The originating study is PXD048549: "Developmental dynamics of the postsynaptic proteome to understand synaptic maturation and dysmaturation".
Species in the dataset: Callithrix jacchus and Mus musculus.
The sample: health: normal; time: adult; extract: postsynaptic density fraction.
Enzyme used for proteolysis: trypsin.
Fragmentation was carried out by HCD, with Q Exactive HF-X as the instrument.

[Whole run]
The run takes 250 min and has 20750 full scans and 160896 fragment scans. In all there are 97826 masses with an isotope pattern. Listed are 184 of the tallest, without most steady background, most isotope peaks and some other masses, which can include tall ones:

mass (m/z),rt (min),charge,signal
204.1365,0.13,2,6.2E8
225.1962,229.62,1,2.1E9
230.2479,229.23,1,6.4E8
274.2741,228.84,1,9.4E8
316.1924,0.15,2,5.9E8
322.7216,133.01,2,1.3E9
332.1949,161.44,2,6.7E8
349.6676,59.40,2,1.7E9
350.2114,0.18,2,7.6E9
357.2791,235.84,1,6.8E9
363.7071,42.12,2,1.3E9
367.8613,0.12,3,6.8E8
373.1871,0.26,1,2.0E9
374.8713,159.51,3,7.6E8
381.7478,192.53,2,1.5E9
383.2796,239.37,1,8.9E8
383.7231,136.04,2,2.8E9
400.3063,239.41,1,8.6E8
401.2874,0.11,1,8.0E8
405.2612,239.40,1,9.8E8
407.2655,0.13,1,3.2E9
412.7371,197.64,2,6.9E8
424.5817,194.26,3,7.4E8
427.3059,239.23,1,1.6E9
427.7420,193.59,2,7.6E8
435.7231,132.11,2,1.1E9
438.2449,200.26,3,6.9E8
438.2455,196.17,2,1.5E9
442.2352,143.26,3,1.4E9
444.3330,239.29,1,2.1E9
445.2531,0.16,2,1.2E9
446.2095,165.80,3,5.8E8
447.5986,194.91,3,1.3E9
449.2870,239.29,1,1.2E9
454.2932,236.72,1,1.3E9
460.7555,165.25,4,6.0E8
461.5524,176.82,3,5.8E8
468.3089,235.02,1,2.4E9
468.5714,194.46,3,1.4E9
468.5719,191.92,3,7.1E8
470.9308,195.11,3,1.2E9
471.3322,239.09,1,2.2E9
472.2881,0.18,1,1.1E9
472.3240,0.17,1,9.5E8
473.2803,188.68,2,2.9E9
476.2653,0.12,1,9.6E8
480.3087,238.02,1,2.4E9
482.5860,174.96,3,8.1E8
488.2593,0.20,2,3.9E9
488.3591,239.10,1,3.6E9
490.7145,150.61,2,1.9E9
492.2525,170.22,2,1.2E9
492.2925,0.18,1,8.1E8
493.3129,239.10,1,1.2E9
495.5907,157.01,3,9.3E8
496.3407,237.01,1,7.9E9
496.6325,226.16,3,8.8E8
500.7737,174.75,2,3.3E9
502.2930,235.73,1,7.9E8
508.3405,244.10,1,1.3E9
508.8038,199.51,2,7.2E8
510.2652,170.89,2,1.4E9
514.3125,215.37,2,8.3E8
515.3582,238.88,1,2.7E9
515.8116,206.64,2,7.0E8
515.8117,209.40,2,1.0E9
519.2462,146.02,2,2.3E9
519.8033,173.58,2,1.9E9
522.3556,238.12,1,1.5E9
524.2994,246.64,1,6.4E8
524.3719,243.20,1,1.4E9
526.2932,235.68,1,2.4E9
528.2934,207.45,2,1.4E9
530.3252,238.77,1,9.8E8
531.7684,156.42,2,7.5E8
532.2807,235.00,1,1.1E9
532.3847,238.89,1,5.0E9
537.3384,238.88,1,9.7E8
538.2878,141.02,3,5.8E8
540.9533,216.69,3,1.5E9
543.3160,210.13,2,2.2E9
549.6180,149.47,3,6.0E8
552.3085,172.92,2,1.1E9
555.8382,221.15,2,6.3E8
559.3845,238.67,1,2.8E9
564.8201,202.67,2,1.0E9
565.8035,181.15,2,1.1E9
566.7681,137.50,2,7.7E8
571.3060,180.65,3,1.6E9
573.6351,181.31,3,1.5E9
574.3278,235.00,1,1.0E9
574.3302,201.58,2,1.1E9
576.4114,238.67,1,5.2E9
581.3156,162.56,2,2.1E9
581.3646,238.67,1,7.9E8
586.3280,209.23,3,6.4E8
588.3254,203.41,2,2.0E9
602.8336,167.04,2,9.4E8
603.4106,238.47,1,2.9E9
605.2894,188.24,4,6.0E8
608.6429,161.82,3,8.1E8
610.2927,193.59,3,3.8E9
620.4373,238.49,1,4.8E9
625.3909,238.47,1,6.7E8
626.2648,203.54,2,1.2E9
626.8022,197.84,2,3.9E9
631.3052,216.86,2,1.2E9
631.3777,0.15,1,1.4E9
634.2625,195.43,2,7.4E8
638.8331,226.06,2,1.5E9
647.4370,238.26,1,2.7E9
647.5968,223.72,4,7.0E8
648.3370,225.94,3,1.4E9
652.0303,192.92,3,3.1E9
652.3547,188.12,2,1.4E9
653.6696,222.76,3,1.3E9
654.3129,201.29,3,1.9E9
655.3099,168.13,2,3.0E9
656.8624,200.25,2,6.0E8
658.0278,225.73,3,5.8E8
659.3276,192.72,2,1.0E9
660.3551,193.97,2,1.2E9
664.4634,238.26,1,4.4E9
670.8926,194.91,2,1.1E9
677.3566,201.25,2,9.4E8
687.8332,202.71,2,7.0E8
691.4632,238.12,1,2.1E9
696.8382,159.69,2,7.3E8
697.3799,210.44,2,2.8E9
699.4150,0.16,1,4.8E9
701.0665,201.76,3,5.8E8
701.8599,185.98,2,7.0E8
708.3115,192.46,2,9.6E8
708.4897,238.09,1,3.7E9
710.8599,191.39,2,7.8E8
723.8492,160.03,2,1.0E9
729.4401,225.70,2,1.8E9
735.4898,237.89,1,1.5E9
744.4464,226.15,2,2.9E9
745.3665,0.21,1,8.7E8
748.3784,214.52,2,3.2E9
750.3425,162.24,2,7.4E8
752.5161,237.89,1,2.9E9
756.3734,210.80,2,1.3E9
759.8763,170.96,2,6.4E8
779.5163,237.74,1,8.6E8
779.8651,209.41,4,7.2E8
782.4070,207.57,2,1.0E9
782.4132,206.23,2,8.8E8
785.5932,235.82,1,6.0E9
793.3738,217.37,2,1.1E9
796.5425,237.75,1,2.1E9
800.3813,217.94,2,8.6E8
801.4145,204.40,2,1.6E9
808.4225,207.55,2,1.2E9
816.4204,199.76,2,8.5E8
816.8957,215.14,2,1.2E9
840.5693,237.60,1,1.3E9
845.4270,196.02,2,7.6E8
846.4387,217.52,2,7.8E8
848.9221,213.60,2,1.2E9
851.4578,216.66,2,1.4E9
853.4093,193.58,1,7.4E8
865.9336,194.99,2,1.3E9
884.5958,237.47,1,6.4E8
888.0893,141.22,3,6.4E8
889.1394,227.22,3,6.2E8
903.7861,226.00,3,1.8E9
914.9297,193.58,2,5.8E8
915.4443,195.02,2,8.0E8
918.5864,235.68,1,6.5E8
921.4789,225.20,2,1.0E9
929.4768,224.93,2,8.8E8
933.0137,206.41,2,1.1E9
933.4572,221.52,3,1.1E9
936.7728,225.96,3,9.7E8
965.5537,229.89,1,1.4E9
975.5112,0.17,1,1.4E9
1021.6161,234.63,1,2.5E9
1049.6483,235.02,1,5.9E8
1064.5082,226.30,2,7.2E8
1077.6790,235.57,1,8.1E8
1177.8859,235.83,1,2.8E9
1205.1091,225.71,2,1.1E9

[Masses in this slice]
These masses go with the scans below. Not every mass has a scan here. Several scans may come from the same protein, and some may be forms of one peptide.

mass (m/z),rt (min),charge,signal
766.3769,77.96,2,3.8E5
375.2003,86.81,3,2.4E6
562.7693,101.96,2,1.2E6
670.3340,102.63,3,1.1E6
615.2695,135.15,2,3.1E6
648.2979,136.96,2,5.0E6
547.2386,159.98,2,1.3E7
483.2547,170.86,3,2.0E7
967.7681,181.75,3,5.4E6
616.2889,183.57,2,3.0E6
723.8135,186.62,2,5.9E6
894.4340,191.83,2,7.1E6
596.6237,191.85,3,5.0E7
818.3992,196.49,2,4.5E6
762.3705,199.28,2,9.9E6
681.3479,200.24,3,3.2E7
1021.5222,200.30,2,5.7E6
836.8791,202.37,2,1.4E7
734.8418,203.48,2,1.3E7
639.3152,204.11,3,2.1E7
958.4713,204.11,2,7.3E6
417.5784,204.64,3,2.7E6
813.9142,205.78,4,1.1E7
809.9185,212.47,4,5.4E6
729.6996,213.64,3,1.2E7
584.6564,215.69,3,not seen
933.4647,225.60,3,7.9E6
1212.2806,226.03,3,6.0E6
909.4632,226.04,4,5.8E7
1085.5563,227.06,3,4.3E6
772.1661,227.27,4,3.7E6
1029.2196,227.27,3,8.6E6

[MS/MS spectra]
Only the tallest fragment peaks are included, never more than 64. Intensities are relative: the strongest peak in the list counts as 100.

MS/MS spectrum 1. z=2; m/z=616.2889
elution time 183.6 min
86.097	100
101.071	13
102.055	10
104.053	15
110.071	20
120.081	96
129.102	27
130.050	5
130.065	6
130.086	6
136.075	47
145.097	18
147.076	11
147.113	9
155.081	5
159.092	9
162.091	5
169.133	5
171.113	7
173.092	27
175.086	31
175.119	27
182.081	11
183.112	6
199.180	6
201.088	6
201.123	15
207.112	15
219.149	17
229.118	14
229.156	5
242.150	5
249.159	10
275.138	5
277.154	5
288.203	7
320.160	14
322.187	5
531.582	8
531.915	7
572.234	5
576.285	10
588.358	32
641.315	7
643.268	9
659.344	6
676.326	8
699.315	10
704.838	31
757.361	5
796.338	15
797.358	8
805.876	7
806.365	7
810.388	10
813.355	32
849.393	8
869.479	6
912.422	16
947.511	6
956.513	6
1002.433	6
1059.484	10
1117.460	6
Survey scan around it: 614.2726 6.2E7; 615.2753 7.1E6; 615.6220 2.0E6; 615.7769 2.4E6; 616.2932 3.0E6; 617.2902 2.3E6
Ions assigned:
m/z 86.097: imm(L/I)
m/z 120.081: imm(F)
m/z 136.075: imm(Y)
m/z 145.097: a2
m/z 155.081: b2-H2O
m/z 173.092: b2
m/z 175.119: y1
m/z 249.159: int YI-CO
m/z 277.154: int YI
m/z 288.203: y2
m/z 320.160: b3
m/z 699.315: y5
m/z 813.355: y6
m/z 912.422: y7
m/z 1059.484: y8
Putative IDs:
  TAFVNSC(cm)YIR, probability 90%
Source protein: Large ribosomal subunit protein mL44 (MRPL44, A0A5F4VXN6)

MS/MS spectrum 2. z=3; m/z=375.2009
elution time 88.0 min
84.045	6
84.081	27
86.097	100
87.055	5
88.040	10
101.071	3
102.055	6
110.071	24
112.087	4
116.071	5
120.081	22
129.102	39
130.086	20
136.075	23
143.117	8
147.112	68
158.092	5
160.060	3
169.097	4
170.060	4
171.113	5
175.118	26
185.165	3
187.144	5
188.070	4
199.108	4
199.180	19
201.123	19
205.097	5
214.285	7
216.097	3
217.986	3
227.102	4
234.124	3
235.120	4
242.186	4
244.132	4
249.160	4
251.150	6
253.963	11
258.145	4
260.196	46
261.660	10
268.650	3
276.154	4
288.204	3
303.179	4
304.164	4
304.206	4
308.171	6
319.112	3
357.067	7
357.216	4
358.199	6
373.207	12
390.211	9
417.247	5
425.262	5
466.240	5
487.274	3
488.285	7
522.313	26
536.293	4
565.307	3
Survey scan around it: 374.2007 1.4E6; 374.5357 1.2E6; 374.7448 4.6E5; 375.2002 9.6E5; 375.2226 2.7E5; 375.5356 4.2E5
Ions assigned:
m/z 84.045: imm(Q-NH3)
m/z 86.097: imm(L/I)
m/z 88.040: imm(D)
m/z 101.071: imm(Q)
m/z 110.071: imm(H)
m/z 112.087: imm(R-NH3)
m/z 143.117: a2
m/z 158.092: y1-NH3
m/z 171.113: b2
m/z 175.118: y1
m/z 244.132: y4^2
m/z 261.660: b5^2
m/z 303.179: y2
m/z 308.171: b3
m/z 390.211: y3
m/z 466.240: b9-H2O^2
m/z 522.313: b5
Putative IDs:
  GLHLTDPSQR, probability 80%
Source protein: Catenin beta-1 (Ctnnb1, Q02248, Mus musculus), if the peptide is right

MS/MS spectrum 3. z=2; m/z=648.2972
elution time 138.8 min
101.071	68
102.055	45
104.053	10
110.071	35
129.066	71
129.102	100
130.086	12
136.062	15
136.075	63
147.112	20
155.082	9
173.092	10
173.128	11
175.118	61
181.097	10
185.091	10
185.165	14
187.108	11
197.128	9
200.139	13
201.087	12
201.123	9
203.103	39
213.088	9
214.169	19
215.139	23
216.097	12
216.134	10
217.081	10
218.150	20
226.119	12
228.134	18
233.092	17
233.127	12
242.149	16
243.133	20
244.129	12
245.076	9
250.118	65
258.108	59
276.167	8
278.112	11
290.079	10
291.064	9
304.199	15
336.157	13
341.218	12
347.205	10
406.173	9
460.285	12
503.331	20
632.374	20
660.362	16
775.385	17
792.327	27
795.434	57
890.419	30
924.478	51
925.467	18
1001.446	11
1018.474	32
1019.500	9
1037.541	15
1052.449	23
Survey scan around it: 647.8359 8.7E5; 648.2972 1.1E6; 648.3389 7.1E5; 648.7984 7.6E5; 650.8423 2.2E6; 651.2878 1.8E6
Ions assigned:
m/z 101.071: imm(Q)
m/z 102.055: imm(E)
m/z 136.075: imm(Y)
m/z 175.118: y1
m/z 250.118: a2
m/z 276.167: y2
m/z 278.112: b2
m/z 347.205: y3
m/z 406.173: b3
m/z 460.285: y4
m/z 660.362: y6
m/z 775.385: y7
m/z 890.419: y8
m/z 1001.446: y9-NH3
m/z 1018.474: y9
Putative IDs:
  NYQDDAELATR, probability 99%
Source protein: Catenin beta-1 (Ctnnb1, Q02248, Mus musculus) (or a close relative)

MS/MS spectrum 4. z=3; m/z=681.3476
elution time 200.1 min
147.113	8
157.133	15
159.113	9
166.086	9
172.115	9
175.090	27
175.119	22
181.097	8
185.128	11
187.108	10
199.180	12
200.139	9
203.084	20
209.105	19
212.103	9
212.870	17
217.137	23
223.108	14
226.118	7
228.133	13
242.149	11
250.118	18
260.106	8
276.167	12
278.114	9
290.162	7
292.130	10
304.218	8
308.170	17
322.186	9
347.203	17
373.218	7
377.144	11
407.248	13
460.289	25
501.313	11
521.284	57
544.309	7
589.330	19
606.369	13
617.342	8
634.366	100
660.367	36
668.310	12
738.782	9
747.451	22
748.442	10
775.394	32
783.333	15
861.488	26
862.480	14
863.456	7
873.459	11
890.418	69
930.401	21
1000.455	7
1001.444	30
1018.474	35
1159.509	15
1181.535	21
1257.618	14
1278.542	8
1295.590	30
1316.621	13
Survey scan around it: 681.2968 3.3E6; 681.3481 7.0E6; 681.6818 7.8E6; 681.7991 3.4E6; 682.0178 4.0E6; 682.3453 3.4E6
Compared with scan 3, this peptide measures about 746.44 Da heavier. The peaks in common include that scan's y1, y2, y3, y4, y6, y7, y8 and y9.
Ions assigned:
m/z 157.133: int LA-CO
m/z 175.119: y1
m/z 185.128: int LA
m/z 200.139: int NL-CO
m/z 209.105: b2
m/z 228.133: int NL
m/z 250.118: int NY-CO
m/z 276.167: y2
m/z 278.114: int NY
m/z 290.162: b3-H2O
m/z 292.130: int YQ
m/z 308.170: b3
m/z 347.203: y3
m/z 407.248: b4
m/z 460.289: y4
m/z 521.284: b5
m/z 589.330: y5
m/z 606.369: a6
m/z 617.342: b6-NH3
m/z 634.366: b6
m/z 660.367: y6
m/z 747.451: b7
m/z 775.394: y7
m/z 861.488: b8
m/z 890.418: y8
m/z 1000.455: y9-H2O
m/z 1001.444: y9-NH3
m/z 1018.474: y9
m/z 1181.535: y10
m/z 1278.542: y11-NH3
m/z 1295.590: y11
Putative IDs:
  HAVVNLINYQDDAELATR, probability 99%
Source protein: Catenin beta-1 (Ctnnb1, Q02248, Mus musculus)

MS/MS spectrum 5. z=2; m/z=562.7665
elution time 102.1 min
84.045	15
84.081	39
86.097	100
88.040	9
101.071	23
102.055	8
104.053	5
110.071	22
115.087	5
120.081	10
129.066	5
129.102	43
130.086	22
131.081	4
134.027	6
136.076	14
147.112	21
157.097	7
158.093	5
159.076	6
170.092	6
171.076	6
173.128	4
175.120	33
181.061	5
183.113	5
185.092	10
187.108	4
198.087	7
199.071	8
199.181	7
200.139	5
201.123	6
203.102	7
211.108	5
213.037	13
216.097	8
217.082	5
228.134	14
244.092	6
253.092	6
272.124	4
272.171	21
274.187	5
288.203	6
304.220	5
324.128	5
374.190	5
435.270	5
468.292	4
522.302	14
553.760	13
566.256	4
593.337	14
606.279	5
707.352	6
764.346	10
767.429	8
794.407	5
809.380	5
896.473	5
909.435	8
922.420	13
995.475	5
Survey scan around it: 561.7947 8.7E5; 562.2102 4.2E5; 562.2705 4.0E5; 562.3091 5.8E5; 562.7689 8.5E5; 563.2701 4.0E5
Ions assigned:
m/z 84.045: imm(Q-NH3)
m/z 86.097: imm(L/I)
m/z 88.040: imm(D)
m/z 101.071: a1
m/z 120.081: imm(F)
m/z 158.093: y1-NH3
m/z 175.120: y1
m/z 198.087: b2-H2O
m/z 199.071: b2-NH3
m/z 216.097: b2
m/z 288.203: y2
m/z 435.270: y3
m/z 522.302: y4
m/z 553.760: precursor-H2O^2
m/z 593.337: y5
m/z 794.407: y7
m/z 909.435: y8
Putative IDs:
  QSDSNASFLR, probability 90%
Source protein: Isoform 2 of Ankyrin-2 (Ank2, Q8C8R3-2, Mus musculus) (or a close relative)

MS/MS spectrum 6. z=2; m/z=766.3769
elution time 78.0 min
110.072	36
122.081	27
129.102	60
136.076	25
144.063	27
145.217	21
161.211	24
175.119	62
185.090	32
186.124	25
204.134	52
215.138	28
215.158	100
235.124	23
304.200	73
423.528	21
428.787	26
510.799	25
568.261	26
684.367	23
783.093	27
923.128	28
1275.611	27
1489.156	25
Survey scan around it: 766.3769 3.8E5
Ions assigned: no ion series assigned
Putative IDs: no confident match

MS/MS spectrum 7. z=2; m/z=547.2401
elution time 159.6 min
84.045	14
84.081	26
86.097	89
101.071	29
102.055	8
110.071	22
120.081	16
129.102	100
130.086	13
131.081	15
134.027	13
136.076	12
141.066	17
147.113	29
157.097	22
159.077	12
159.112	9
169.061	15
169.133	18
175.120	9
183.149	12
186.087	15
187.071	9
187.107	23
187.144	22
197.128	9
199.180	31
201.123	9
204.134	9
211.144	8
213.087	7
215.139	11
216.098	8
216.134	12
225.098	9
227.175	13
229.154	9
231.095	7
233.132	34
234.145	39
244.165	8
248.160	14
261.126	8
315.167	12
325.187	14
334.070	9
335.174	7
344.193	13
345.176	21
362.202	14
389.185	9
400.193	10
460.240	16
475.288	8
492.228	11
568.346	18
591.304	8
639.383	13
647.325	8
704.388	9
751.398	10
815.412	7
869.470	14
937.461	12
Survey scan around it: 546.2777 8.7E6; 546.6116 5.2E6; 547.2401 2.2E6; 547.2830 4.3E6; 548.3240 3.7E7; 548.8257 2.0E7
Ions assigned:
m/z 84.045: imm(E-H2O)
m/z 84.081: imm(K-NH3)
m/z 86.097: imm(L/I)
m/z 102.055: imm(E)
m/z 129.102: y1-H2O
m/z 130.086: y1-NH3
m/z 134.027: a1
m/z 147.113: y1
m/z 315.167: y5-H2O^2
m/z 334.070: b3
m/z 647.325: y5
Putative IDs:
  C(cm)GDLEEELK, probability 90%
Source protein: Tropomyosin 4 (TPM4, U3ENB6) (or a close relative)

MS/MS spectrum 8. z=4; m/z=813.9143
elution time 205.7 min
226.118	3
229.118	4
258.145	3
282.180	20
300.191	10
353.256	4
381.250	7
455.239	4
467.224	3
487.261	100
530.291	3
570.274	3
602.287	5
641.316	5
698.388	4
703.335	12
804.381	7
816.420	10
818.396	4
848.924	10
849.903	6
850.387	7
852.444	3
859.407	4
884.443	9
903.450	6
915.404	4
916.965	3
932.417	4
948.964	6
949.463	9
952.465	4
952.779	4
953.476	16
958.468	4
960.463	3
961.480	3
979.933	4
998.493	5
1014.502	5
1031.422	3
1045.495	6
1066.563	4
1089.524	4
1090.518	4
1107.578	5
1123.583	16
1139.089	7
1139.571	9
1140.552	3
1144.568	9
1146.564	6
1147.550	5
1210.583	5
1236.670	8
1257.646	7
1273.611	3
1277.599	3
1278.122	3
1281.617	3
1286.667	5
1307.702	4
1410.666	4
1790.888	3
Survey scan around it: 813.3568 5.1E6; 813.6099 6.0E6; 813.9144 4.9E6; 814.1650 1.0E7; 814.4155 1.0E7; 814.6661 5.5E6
Ions assigned:
m/z 229.118: int VE
m/z 282.180: b3-H2O
m/z 300.191: b3
m/z 381.250: b4-H2O
m/z 467.224: int HLTD
m/z 487.261: y4
m/z 602.287: y5
m/z 703.335: y6
m/z 816.420: y7
m/z 848.924: y16^2
m/z 852.444: y17-CH4SO^2
m/z 884.443: y17^2
m/z 916.965: y18-CH4SO^2
m/z 948.964: y18^2
m/z 949.463: y18^2 13C
m/z 953.476: y8
m/z 958.468: b9-H2O
m/z 998.493: y19^2
m/z 1066.563: y9
m/z 1123.583: y10
m/z 1139.089: y22^2
m/z 1144.568: b11
m/z 1236.670: y11
m/z 1257.646: b12
m/z 1307.702: y12
Putative IDs:
  VLSVC(cm)SSNKPAIVEAGGM(ox)QALGLHLTDPSQR, probability 99%
Source protein: Catenin beta-1 (Ctnnb1, Q02248, Mus musculus)
Probable second peptide in the scan: AFVHWYVGEGM(ox)EEGEFSEAREDM(ox)AALEK/4 at m/z 813.11, with b4 455.239, b5 641.316, b6 804.381, b7 903.450

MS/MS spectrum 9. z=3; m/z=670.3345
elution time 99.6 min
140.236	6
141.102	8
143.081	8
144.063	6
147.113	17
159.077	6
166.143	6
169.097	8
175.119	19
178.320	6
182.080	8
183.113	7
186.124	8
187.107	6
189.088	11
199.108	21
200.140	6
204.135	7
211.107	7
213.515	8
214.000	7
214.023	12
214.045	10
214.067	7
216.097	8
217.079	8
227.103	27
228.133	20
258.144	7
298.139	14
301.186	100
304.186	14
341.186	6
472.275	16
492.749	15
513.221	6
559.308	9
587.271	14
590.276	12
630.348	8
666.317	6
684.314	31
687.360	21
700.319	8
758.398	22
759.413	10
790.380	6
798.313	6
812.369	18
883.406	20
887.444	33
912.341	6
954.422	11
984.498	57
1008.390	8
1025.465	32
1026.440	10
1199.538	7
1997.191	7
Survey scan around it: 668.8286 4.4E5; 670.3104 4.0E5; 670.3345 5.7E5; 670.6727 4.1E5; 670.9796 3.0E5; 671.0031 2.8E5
Ions assigned:
m/z 143.081: b2
m/z 147.113: y1
m/z 216.097: int GAS
m/z 258.144: y2-H2O
m/z 298.139: int EPA
m/z 472.275: y4
m/z 492.749: y10^2
m/z 559.308: y5
m/z 630.348: y6
m/z 687.360: y7
m/z 758.398: y8
m/z 812.369: b8
m/z 883.406: b9
m/z 887.444: y9
m/z 984.498: y10
Putative IDs:
  AAEKDEPAAAAPEAGASPVEK, probability 99%
Source protein: Myristoylated alanine-rich C-kinase substrate (MARCKS, F7HYZ1)

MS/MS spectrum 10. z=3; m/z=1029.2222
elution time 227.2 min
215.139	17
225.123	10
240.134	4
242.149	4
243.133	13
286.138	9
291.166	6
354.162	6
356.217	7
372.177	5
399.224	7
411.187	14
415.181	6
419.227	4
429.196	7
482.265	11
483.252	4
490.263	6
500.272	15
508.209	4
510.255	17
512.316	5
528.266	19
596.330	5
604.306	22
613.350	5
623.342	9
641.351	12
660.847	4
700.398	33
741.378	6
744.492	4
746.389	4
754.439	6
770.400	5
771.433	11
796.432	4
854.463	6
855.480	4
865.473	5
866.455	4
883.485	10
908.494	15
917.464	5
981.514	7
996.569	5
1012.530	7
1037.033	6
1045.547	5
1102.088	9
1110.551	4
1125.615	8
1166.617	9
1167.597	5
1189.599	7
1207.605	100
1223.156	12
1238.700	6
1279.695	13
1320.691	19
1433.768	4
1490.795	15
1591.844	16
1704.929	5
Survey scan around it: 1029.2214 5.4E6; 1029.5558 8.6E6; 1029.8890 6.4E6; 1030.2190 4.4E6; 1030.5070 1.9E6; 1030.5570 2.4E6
Ions assigned:
m/z 215.139: a2
m/z 225.123: b2-H2O
m/z 242.149: int LQ
m/z 243.133: b2
m/z 286.138: int EGV
m/z 291.166: y3
m/z 354.162: b3-H2O
m/z 356.217: int ILE
m/z 372.177: b3
m/z 399.224: int LEGV
m/z 411.187: b4-H2O
m/z 419.227: y4
m/z 429.196: b4
m/z 490.263: y5
m/z 500.272: a5
m/z 510.255: b5-H2O
m/z 528.266: b5
m/z 604.306: y12^2
m/z 623.342: b6-H2O
m/z 641.351: b6
m/z 660.847: y13^2
m/z 700.398: y7
m/z 754.439: b7
m/z 771.433: y8
m/z 796.432: y16^2
m/z 855.480: a8
m/z 865.473: b8-H2O
m/z 883.485: b8
m/z 908.494: y9
m/z 981.514: y19^2
m/z 996.569: b9
m/z 1037.033: y20-NH3^2
m/z 1045.547: y20^2
m/z 1102.088: y21^2
m/z 1110.551: y11
m/z 1166.617: y22^2
m/z 1189.599: y12-H2O
m/z 1207.605: y12
m/z 1223.156: y23^2
m/z 1279.695: y24^2
m/z 1320.691: y13
m/z 1433.768: y14
m/z 1490.795: y15
m/z 1591.844: y16
m/z 1704.929: y17
Putative IDs:
  ELEGVILELQEQLTGLIPSDHAPLAQGSK, probability 99%
Source protein: RUN domain-containing protein 3A (RUNDC3A, U3EHW5)

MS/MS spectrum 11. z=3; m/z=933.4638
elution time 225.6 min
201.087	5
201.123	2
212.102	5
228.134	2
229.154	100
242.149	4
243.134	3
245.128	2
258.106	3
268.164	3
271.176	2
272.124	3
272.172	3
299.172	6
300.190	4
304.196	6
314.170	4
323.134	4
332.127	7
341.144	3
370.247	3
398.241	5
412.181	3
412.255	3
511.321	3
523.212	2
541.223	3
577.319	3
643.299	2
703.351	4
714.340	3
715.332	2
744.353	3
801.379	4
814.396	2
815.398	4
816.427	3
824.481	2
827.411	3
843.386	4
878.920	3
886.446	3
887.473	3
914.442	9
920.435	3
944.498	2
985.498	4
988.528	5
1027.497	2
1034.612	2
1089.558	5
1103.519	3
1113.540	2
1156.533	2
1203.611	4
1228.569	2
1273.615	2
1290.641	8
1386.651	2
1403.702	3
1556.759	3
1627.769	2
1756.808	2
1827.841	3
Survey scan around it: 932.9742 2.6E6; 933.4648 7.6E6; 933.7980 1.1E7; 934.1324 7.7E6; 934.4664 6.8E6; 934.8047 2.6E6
Ions assigned:
m/z 201.087: int EA
m/z 228.134: int AGV
m/z 229.154: y2
m/z 242.149: b3
m/z 243.134: int EL
m/z 258.106: int AEG
m/z 271.176: a4
m/z 272.124: int EAA
m/z 299.172: b4
m/z 300.190: y3
m/z 314.170: int ELA
m/z 398.241: b5
m/z 511.321: b6
m/z 801.379: b8
m/z 814.396: b16^2
m/z 878.920: b17^2
m/z 914.442: b18^2
m/z 985.498: b10
m/z 1113.540: b11
m/z 1228.569: b12
m/z 1556.759: b15
m/z 1627.769: b16
m/z 1756.808: b17
Putative IDs:
  VAAGVLC(cm)ELAQDKEAAEAIEAEGATAPL, probability 99%
Source protein: Catenin beta-1 (Ctnnb1, Q02248, Mus musculus)

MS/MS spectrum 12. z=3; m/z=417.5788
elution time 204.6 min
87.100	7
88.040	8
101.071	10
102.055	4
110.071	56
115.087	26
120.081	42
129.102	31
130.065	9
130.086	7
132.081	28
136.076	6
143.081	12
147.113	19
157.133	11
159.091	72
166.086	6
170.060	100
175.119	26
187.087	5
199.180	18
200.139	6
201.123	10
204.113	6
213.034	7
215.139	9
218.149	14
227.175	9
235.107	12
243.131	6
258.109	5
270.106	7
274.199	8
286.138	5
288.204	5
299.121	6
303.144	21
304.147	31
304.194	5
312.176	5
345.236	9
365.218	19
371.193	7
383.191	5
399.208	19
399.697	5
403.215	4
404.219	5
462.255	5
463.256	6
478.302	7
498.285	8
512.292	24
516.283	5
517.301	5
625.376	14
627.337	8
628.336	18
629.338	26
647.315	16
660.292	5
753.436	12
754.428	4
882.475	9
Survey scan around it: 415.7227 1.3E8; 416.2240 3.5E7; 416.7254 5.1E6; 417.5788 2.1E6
Ions assigned:
m/z 101.071: imm(Q)
m/z 102.055: imm(E)
m/z 110.071: imm(H)
m/z 115.087: a2
m/z 143.081: b2
m/z 175.119: y1
m/z 312.176: y2
m/z 371.193: int LEQ
m/z 399.208: y3
m/z 512.292: y4
m/z 625.376: y5
m/z 753.436: y6
m/z 882.475: y7
Putative IDs:
  AAILEQILSHR, probability 99%
Source protein: RUN domain-containing protein 3A (RUNDC3A, U3EHW5)

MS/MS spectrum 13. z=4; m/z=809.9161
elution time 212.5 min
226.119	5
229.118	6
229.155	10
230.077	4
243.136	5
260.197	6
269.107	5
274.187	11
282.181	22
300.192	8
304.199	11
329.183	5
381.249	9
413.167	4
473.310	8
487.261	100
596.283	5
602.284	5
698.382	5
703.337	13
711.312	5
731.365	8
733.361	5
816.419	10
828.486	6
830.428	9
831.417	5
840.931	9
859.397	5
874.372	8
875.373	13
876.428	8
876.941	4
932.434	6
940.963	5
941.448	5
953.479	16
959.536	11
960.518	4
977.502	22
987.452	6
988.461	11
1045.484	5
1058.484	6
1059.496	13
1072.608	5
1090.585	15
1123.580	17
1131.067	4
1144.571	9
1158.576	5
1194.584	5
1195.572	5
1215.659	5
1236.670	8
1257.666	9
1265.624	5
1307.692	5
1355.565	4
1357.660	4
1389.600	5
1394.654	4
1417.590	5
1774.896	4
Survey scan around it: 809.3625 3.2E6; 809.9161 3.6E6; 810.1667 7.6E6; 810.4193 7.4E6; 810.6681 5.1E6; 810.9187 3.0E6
Relative to scan 8, this peptide measures about 15.99 Da lighter. Shared peaks include scan 8's y4, y5, y6, y7, y8, y10, y11 and y12. Moved by the same mass, divided by the ion's charge: that scan's y16^2 to 840.931, y18^2 to 940.963.
Ions assigned:
m/z 229.118: int VE
m/z 282.181: b3-H2O
m/z 300.192: b3
m/z 381.249: b4-H2O
m/z 487.261: y4
m/z 602.284: y5
m/z 703.337: y6
m/z 816.419: y7
m/z 840.931: y16^2
m/z 940.963: y18^2
m/z 953.479: y8
m/z 1123.580: y10
m/z 1131.067: y22^2
m/z 1144.571: b11
m/z 1236.670: y11
m/z 1257.666: b12
m/z 1307.692: y12
Putative IDs:
  VLSVC(cm)SSNKPAIVEAGGMQALGLHLTDPSQR, probability 90%
Source protein: Catenin beta-1 (Ctnnb1, Q02248, Mus musculus)

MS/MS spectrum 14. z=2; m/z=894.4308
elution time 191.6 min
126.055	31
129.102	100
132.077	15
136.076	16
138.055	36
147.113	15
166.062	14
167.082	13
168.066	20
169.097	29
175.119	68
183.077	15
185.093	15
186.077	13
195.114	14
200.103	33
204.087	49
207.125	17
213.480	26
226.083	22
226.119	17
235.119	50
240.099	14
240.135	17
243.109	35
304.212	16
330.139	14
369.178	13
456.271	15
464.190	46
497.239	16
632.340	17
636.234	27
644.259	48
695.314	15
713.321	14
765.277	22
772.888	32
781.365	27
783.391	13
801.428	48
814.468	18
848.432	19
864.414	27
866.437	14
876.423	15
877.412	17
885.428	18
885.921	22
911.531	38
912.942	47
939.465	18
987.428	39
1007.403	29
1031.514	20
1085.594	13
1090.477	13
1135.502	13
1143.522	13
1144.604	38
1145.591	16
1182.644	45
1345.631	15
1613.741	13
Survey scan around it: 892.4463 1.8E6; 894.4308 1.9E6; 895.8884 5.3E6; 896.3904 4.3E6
Ions assigned:
m/z 175.119: y1
m/z 226.083: b3-H2O
m/z 644.259: b6
m/z 772.888: y13^2
m/z 801.428: y7
m/z 885.428: precursor-H2O^2
m/z 885.921: precursor-NH3^2
m/z 987.428: b9
m/z 1031.514: y9
m/z 1144.604: y10
m/z 1613.741: b15
Putative IDs:
  AGDREDITEPAIC(cm)ALR, probability 90%
Source protein: Catenin beta-1 (Ctnnb1, Q02248, Mus musculus)

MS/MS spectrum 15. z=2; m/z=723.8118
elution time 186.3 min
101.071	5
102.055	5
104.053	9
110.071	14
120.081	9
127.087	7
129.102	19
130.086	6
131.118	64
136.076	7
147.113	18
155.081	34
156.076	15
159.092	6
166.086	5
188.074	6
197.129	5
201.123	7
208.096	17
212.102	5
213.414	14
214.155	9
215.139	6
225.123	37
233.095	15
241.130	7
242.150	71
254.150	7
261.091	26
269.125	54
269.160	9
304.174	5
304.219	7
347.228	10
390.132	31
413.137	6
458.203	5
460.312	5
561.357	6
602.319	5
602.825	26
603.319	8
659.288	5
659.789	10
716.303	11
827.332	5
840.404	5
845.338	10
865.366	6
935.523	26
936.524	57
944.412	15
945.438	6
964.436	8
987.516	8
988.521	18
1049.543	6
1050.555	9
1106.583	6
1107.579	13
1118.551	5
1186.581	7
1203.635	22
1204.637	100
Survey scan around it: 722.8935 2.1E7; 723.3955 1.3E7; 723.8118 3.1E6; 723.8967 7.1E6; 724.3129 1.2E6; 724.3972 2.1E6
Ions assigned:
m/z 102.055: imm(E)
m/z 104.053: imm(M)
m/z 110.071: imm(H)
m/z 156.076: y1
m/z 233.095: a2
m/z 261.091: b2
m/z 269.160: y2
m/z 390.132: b3
m/z 659.288: y6
m/z 716.303: y7
m/z 827.332: y8-H2O
m/z 845.338: y8
m/z 944.412: y9
Putative IDs:
  MEEIVEGC(cm)TGALH, probability 99%
Source protein: Catenin beta-1 (Ctnnb1, Q02248, Mus musculus) (or a close relative)

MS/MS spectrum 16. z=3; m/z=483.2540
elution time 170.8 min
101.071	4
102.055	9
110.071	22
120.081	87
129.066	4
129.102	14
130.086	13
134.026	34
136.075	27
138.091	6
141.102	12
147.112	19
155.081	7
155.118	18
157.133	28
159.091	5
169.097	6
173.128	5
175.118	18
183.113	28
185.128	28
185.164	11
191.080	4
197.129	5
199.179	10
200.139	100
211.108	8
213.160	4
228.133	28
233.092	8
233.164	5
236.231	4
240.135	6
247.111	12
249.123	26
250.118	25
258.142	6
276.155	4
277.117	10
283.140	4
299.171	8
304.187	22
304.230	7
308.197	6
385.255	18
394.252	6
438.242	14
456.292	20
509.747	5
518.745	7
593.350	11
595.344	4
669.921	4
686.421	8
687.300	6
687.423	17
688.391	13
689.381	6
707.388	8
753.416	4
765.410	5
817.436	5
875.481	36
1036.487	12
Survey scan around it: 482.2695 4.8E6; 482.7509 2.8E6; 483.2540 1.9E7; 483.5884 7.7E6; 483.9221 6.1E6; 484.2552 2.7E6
Ions assigned:
m/z 110.071: imm(H)
m/z 175.118: y1
m/z 200.139: a2
m/z 211.108: b2-NH3
m/z 228.133: b2
m/z 283.140: int PAN
m/z 299.171: b3
m/z 385.255: y3
m/z 438.242: y8^2
m/z 456.292: y4
m/z 518.745: y9^2
m/z 593.350: y5
m/z 707.388: y6
m/z 875.481: y8
m/z 1036.487: y9
Putative IDs:
  NLALC(cm)PANHAPLR, probability 99%
Source protein: Catenin beta-1 (Ctnnb1, Q02248, Mus musculus)

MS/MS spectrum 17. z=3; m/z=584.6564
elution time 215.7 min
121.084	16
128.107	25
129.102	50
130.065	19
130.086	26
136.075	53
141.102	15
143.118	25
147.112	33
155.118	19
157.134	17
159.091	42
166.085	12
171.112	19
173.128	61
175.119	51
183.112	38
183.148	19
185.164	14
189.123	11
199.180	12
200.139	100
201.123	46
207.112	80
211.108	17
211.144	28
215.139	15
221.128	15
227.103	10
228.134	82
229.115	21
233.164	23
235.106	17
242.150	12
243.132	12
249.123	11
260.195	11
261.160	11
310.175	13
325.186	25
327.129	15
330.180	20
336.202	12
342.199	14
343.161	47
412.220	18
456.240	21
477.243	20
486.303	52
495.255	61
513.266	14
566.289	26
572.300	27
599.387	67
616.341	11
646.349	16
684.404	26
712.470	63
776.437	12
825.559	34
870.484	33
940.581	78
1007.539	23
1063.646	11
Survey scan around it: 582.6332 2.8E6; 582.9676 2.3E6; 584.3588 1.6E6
Ions assigned:
m/z 159.091: imm(W)
m/z 173.128: a2
m/z 175.119: y1
m/z 183.112: b2-H2O
m/z 201.123: b2
m/z 330.180: b3-H2O
m/z 646.349: y11^2
m/z 684.404: y6
m/z 870.484: y7
m/z 1007.539: y8
Putative IDs:
  VTFLGVQHWVPELAR, probability 90%
Source protein: Lactadherin isoform a preproprotein (MFGE8, U3CVI8)
Probable second peptide in the scan: NLDLILPTLR/2 at m/z 584.36, with b2 228.134, b3 343.161, y4 486.303, y5 599.387, y6 712.470, y7 825.559, y8 940.581

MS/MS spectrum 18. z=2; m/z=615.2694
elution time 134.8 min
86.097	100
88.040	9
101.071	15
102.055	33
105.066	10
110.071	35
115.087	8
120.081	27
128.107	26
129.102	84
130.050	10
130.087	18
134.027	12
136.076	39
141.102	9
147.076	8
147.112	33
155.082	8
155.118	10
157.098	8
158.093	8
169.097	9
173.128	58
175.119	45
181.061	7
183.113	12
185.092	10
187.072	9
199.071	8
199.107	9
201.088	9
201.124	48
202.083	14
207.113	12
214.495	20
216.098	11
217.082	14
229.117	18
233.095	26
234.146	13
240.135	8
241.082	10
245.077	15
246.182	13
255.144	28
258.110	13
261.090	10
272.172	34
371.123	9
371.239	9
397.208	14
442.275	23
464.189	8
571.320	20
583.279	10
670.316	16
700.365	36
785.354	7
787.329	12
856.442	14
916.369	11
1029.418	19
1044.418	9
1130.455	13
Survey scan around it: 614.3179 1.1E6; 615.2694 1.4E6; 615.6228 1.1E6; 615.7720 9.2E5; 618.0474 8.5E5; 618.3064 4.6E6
Ions assigned:
m/z 88.040: imm(D)
m/z 102.055: imm(E)
m/z 129.102: y1-H2O
m/z 130.087: y1-NH3
m/z 136.076: imm(Y)
m/z 147.112: y1
m/z 173.128: a2
m/z 183.113: b2-H2O
m/z 201.124: b2
m/z 234.146: y2
m/z 397.208: y3
m/z 583.279: y4
m/z 670.316: y5
m/z 785.354: y6
m/z 1029.418: y8
m/z 1130.455: y9
Putative IDs:
  VTDEDSWYSK, probability 99%
Source protein: RUN domain-containing protein 3A (RUNDC3A, U3EHW5)

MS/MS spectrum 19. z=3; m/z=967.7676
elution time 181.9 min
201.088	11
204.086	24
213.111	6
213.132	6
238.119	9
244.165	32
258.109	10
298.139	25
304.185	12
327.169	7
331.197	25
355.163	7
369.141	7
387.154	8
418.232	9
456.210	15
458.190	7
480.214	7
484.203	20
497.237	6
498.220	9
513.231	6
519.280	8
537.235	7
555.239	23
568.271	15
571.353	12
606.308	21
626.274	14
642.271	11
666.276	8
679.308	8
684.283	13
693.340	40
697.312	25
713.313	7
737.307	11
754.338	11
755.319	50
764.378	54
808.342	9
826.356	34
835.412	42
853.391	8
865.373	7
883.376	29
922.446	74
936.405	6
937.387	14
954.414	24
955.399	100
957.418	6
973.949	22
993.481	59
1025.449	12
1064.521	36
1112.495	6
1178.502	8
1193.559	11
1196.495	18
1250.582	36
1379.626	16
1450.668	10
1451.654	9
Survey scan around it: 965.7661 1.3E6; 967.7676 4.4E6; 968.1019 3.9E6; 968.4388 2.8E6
Ions assigned:
m/z 201.088: b2
m/z 244.165: y2
m/z 258.109: int AEG
m/z 298.139: b3
m/z 331.197: y3
m/z 355.163: int PAEG
m/z 418.232: y4
m/z 456.210: int PSAAE
m/z 480.214: b5-H2O
m/z 484.203: int PAEGE
m/z 497.237: int PGSPSA
m/z 498.220: b5
m/z 513.231: int PSAAEG
m/z 519.280: y5
m/z 537.235: b6-H2O
m/z 555.239: b6
m/z 606.308: y6
m/z 666.276: b7-H2O
m/z 684.283: b7
m/z 693.340: y7
m/z 737.307: b8-H2O
m/z 755.319: b8
m/z 764.378: y8
m/z 808.342: b9-H2O
m/z 826.356: b9
m/z 835.412: y9
m/z 853.391: y19^2
m/z 922.446: y10
m/z 937.387: b10-H2O
m/z 955.399: b10
m/z 973.949: y22^2
m/z 993.481: y11
m/z 1064.521: y12
m/z 1178.502: b13-H2O
m/z 1193.559: y13
m/z 1196.495: b13
m/z 1250.582: y14
m/z 1379.626: y15
m/z 1450.668: y16
Putative IDs:
  EAPAEGEAAEPGSPSAAEGEAASAASSTSSPK, probability 99%
Source protein: Myristoylated alanine-rich C-kinase substrate (MARCKS, F7HYZ1)

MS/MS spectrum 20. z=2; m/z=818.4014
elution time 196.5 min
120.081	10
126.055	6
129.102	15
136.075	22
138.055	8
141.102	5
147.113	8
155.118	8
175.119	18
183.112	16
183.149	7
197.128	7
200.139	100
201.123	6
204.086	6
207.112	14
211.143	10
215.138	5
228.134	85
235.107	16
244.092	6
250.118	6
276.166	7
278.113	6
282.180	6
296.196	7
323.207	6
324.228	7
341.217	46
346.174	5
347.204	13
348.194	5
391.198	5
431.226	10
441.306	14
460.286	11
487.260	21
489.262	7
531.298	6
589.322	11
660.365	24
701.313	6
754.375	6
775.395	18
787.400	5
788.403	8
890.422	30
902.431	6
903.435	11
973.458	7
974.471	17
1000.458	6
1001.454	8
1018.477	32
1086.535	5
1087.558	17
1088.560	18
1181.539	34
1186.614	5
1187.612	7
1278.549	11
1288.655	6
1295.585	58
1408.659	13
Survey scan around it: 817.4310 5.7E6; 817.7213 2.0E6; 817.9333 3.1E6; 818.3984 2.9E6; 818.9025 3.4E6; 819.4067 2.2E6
Relative to scan 3, this peptide measures about 340.21 Da heavier. The peaks in common include that scan's y1, y2, y3, y4, y6, y7, y8 and y9.
Ions assigned:
m/z 136.075: imm(Y)
m/z 175.119: y1
m/z 200.139: a2
m/z 228.134: b2
m/z 244.092: int QD
m/z 250.118: int NY-CO
m/z 276.166: y2
m/z 278.113: int NY
m/z 323.207: b3-H2O
m/z 341.217: b3
m/z 347.204: y3
m/z 391.198: int INY
m/z 460.286: y4
m/z 589.322: y5
m/z 660.365: y6
m/z 775.395: y7
m/z 890.422: y8
m/z 1000.458: y9-H2O
m/z 1001.454: y9-NH3
m/z 1018.477: y9
m/z 1181.539: y10
m/z 1278.549: y11-NH3
m/z 1295.585: y11
m/z 1408.659: y12
Putative IDs:
  NLINYQDDAELATR, probability 99%
Source protein: Catenin beta-1 (Ctnnb1, Q02248, Mus musculus)

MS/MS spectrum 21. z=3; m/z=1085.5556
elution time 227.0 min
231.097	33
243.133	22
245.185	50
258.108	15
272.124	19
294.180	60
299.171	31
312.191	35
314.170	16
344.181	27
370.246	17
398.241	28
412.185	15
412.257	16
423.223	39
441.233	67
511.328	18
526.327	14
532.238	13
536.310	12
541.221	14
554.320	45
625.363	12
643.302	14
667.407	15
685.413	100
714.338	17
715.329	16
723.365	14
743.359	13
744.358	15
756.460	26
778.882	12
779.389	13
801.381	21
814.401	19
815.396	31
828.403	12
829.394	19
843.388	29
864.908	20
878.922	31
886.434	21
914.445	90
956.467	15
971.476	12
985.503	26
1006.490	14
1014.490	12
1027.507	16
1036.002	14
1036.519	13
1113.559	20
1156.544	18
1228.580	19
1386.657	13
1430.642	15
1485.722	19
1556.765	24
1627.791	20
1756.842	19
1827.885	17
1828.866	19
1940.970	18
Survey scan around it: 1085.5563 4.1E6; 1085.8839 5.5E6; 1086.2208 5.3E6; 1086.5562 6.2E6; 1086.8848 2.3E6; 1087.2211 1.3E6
Relative to scan 11, the neutral mass is about 456.28 Da heavier. The peaks in common include scan 11's b11, b12, b15, b16, b16^2, b17, b17^2 and b18^2. Shifted by that mass: that scan's y3 to 756.460 (y7 here).
Ions assigned:
m/z 231.097: int TE
m/z 243.133: int EL
m/z 245.185: y2
m/z 258.108: int AEG
m/z 272.124: int EAA
m/z 294.180: int PLT-H2O
m/z 299.171: b4
m/z 312.191: int PLT
m/z 314.170: int ELA
m/z 344.181: int LTE
m/z 370.246: a5
m/z 398.241: b5
m/z 441.233: int PLTE
m/z 511.328: b6
m/z 554.320: int PLTEL
m/z 667.407: y6-H2O
m/z 685.413: y6
m/z 743.359: b14^2
m/z 756.460: y7
m/z 778.882: b15^2
m/z 779.389: b15^2 13C
m/z 801.381: b8
m/z 814.401: b16^2
m/z 878.922: b17^2
m/z 914.445: b18^2
m/z 985.503: b10
m/z 1113.559: b11
m/z 1228.580: b12
m/z 1485.722: b14
m/z 1556.765: b15
m/z 1627.791: b16
m/z 1756.842: b17
m/z 1827.885: b18
m/z 1940.970: b19
Putative IDs:
  VAAGVLC(cm)ELAQDKEAAEAIEAEGATAPLTELL, probability 99%
Source protein: Catenin beta-1 (Ctnnb1, Q02248, Mus musculus)

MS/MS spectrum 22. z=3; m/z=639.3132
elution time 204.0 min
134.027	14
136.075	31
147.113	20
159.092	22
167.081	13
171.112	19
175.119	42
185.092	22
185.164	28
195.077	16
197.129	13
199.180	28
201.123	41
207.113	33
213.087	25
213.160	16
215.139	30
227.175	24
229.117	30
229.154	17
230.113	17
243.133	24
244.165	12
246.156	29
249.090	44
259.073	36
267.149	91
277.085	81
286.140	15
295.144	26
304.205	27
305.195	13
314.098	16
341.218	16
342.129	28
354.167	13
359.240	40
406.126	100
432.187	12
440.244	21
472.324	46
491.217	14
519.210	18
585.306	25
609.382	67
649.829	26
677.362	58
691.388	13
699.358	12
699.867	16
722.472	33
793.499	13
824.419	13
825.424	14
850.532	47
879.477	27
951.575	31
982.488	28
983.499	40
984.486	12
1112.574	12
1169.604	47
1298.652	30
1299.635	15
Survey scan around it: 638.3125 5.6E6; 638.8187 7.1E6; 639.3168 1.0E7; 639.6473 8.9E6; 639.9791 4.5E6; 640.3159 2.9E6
Ions assigned:
m/z 175.119: y1
m/z 185.164: int IV-CO
m/z 199.180: int IL-CO
m/z 201.123: int VE-CO
m/z 213.087: b2-CH4SO
m/z 213.160: int IV
m/z 215.139: int EI-CO
m/z 227.175: int IL
m/z 229.117: int VE
m/z 230.113: int TGA
m/z 243.133: int EI
m/z 246.156: y2
m/z 249.090: a2
m/z 259.073: b2-H2O
m/z 277.085: b2
m/z 286.140: int VEG
m/z 305.195: y5^2
m/z 342.129: b3-CH4SO
m/z 359.240: y3
m/z 406.126: b3
m/z 472.324: y4
m/z 491.217: a4
m/z 519.210: b4
m/z 585.306: y11^2
m/z 609.382: y5
m/z 649.829: y12^2
m/z 699.358: y13^2
m/z 722.472: y6
m/z 793.499: y7
m/z 850.532: y8
m/z 951.575: y9
m/z 1112.574: y10
m/z 1169.604: y11
m/z 1298.652: y12
Putative IDs:
  M(ox)EEIVEGC(cm)TGALHILAR, probability 99%
Source protein: Catenin beta-1 (Ctnnb1, Q02248, Mus musculus) (or a close relative)

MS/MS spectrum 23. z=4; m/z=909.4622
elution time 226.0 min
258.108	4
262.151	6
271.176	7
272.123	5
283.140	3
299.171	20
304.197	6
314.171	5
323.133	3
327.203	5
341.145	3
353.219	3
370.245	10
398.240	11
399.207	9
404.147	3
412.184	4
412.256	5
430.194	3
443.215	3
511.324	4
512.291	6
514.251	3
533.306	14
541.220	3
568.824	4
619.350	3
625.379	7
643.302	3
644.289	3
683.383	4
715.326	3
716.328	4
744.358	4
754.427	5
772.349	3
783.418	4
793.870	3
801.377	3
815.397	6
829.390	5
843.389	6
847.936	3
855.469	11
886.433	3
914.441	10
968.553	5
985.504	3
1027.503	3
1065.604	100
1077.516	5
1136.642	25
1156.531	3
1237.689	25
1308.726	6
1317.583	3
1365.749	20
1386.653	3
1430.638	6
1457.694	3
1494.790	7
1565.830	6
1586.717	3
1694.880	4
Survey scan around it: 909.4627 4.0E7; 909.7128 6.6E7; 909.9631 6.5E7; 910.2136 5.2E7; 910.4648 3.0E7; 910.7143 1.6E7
Against scan 21, this peptide measures about 380.17 Da heavier. Shared peaks include scan 21's b4, b5, b6, b8, b10 and b18^2. Shifted by that mass: scan 21's y6 to 1065.604 (y9 here), y7 to 1136.642 (y10 here).
Ions assigned:
m/z 258.108: int AEG
m/z 262.151: y2
m/z 271.176: a4
m/z 272.123: int EAA
m/z 299.171: b4
m/z 314.171: int ELA
m/z 370.245: a5
m/z 398.240: b5
m/z 399.207: y3
m/z 404.147: int LC(cm)E
m/z 443.215: int EAIE
m/z 511.324: b6
m/z 512.291: y4
m/z 533.306: y9^2
m/z 568.824: y10^2
m/z 619.350: y11^2
m/z 625.379: y5
m/z 683.383: y13^2
m/z 754.427: y6
m/z 783.418: y15^2
m/z 801.377: b8
m/z 847.936: y16^2
m/z 855.469: y7
m/z 914.441: b18^2
m/z 968.553: y8
m/z 985.504: b10
m/z 1065.604: y9
m/z 1136.642: y10
m/z 1237.689: y11
m/z 1308.726: y12
m/z 1365.749: y13
m/z 1494.790: y14
m/z 1565.830: y15
m/z 1694.880: y16
Putative IDs:
  VAAGVLC(cm)ELAQDKEAAEAIEAEGATAPLTELLHSR, probability 99%
Source protein: Catenin beta-1 (Ctnnb1, Q02248, Mus musculus)

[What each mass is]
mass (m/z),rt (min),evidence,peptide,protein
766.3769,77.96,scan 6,unassigned,-
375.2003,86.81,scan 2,GLHLTDPSQR (uncertain),"Ctnnb1, if the peptide is right"
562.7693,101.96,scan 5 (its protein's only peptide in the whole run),QSDSNASFLR,Ank2 (or a close relative) (rests on one peptide)
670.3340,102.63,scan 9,AAEKDEPAAAAPEAGASPVEK,MARCKS
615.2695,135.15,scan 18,VTDEDSWYSK,RUNDC3A
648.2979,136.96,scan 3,NYQDDAELATR,Ctnnb1 (or a close relative)
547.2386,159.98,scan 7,C(cm)GDLEEELK,TPM4 (or a close relative)
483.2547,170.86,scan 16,NLALC(cm)PANHAPLR,Ctnnb1
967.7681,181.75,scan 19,EAPAEGEAAEPGSPSAAEGEAASAASSTSSPK,MARCKS
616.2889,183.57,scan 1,TAFVNSC(cm)YIR,MRPL44
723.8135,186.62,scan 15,MEEIVEGC(cm)TGALH,Ctnnb1 (or a close relative)
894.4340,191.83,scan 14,AGDREDITEPAIC(cm)ALR,Ctnnb1
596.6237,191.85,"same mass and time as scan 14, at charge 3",AGDREDITEPAIC(cm)ALR,Ctnnb1
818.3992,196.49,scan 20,NLINYQDDAELATR,Ctnnb1
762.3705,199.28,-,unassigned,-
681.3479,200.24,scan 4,HAVVNLINYQDDAELATR,Ctnnb1
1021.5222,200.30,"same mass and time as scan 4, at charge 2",HAVVNLINYQDDAELATR,Ctnnb1
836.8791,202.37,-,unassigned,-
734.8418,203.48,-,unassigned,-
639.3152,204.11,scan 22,M(ox)EEIVEGC(cm)TGALHILAR,Ctnnb1 (or a close relative)
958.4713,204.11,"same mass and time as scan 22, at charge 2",M(ox)EEIVEGC(cm)TGALHILAR,Ctnnb1 (or a close relative)
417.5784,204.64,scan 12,AAILEQILSHR,RUNDC3A
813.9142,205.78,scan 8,VLSVC(cm)SSNKPAIVEAGGM(ox)QALGLHLTDPSQR,Ctnnb1
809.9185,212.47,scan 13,VLSVC(cm)SSNKPAIVEAGGMQALGLHLTDPSQR,Ctnnb1
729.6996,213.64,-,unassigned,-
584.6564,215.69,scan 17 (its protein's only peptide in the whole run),VTFLGVQHWVPELAR,MFGE8 (rests on one peptide)
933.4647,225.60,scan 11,VAAGVLC(cm)ELAQDKEAAEAIEAEGATAPL,Ctnnb1
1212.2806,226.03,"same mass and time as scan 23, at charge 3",VAAGVLC(cm)ELAQDKEAAEAIEAEGATAPLTELLHSR,Ctnnb1
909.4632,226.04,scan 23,VAAGVLC(cm)ELAQDKEAAEAIEAEGATAPLTELLHSR,Ctnnb1
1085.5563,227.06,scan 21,VAAGVLC(cm)ELAQDKEAAEAIEAEGATAPLTELL,Ctnnb1
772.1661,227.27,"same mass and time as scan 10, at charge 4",ELEGVILELQEQLTGLIPSDHAPLAQGSK,RUNDC3A
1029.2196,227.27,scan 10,ELEGVILELQEQLTGLIPSDHAPLAQGSK,RUNDC3A

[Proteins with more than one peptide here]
- Scans 3, 4, 8, 11, 13, 14, 15, 16, 20, 21, 22 and 23: 11 peptides of Catenin beta-1 (Ctnnb1, Q02248, Mus musculus). These scans cover residues 134-151, 346-376, 454-469, 516-528, 566-582 and 613-647 of its 781 residues. 3 of the peptides could also come from a close relative. Scan 2 may belong here too.
- Scans 9 and 19: 2 peptides of Myristoylated alanine-rich C-kinase substrate (MARCKS, F7HYZ1). These scans cover residues 84-136 of its 331 residues.
- Scans 10, 12 and 18: 3 peptides of RUN domain-containing protein 3A (RUNDC3A, U3EHW5). These scans cover residues 62-72, 241-250 and 306-334 of its 446 residues.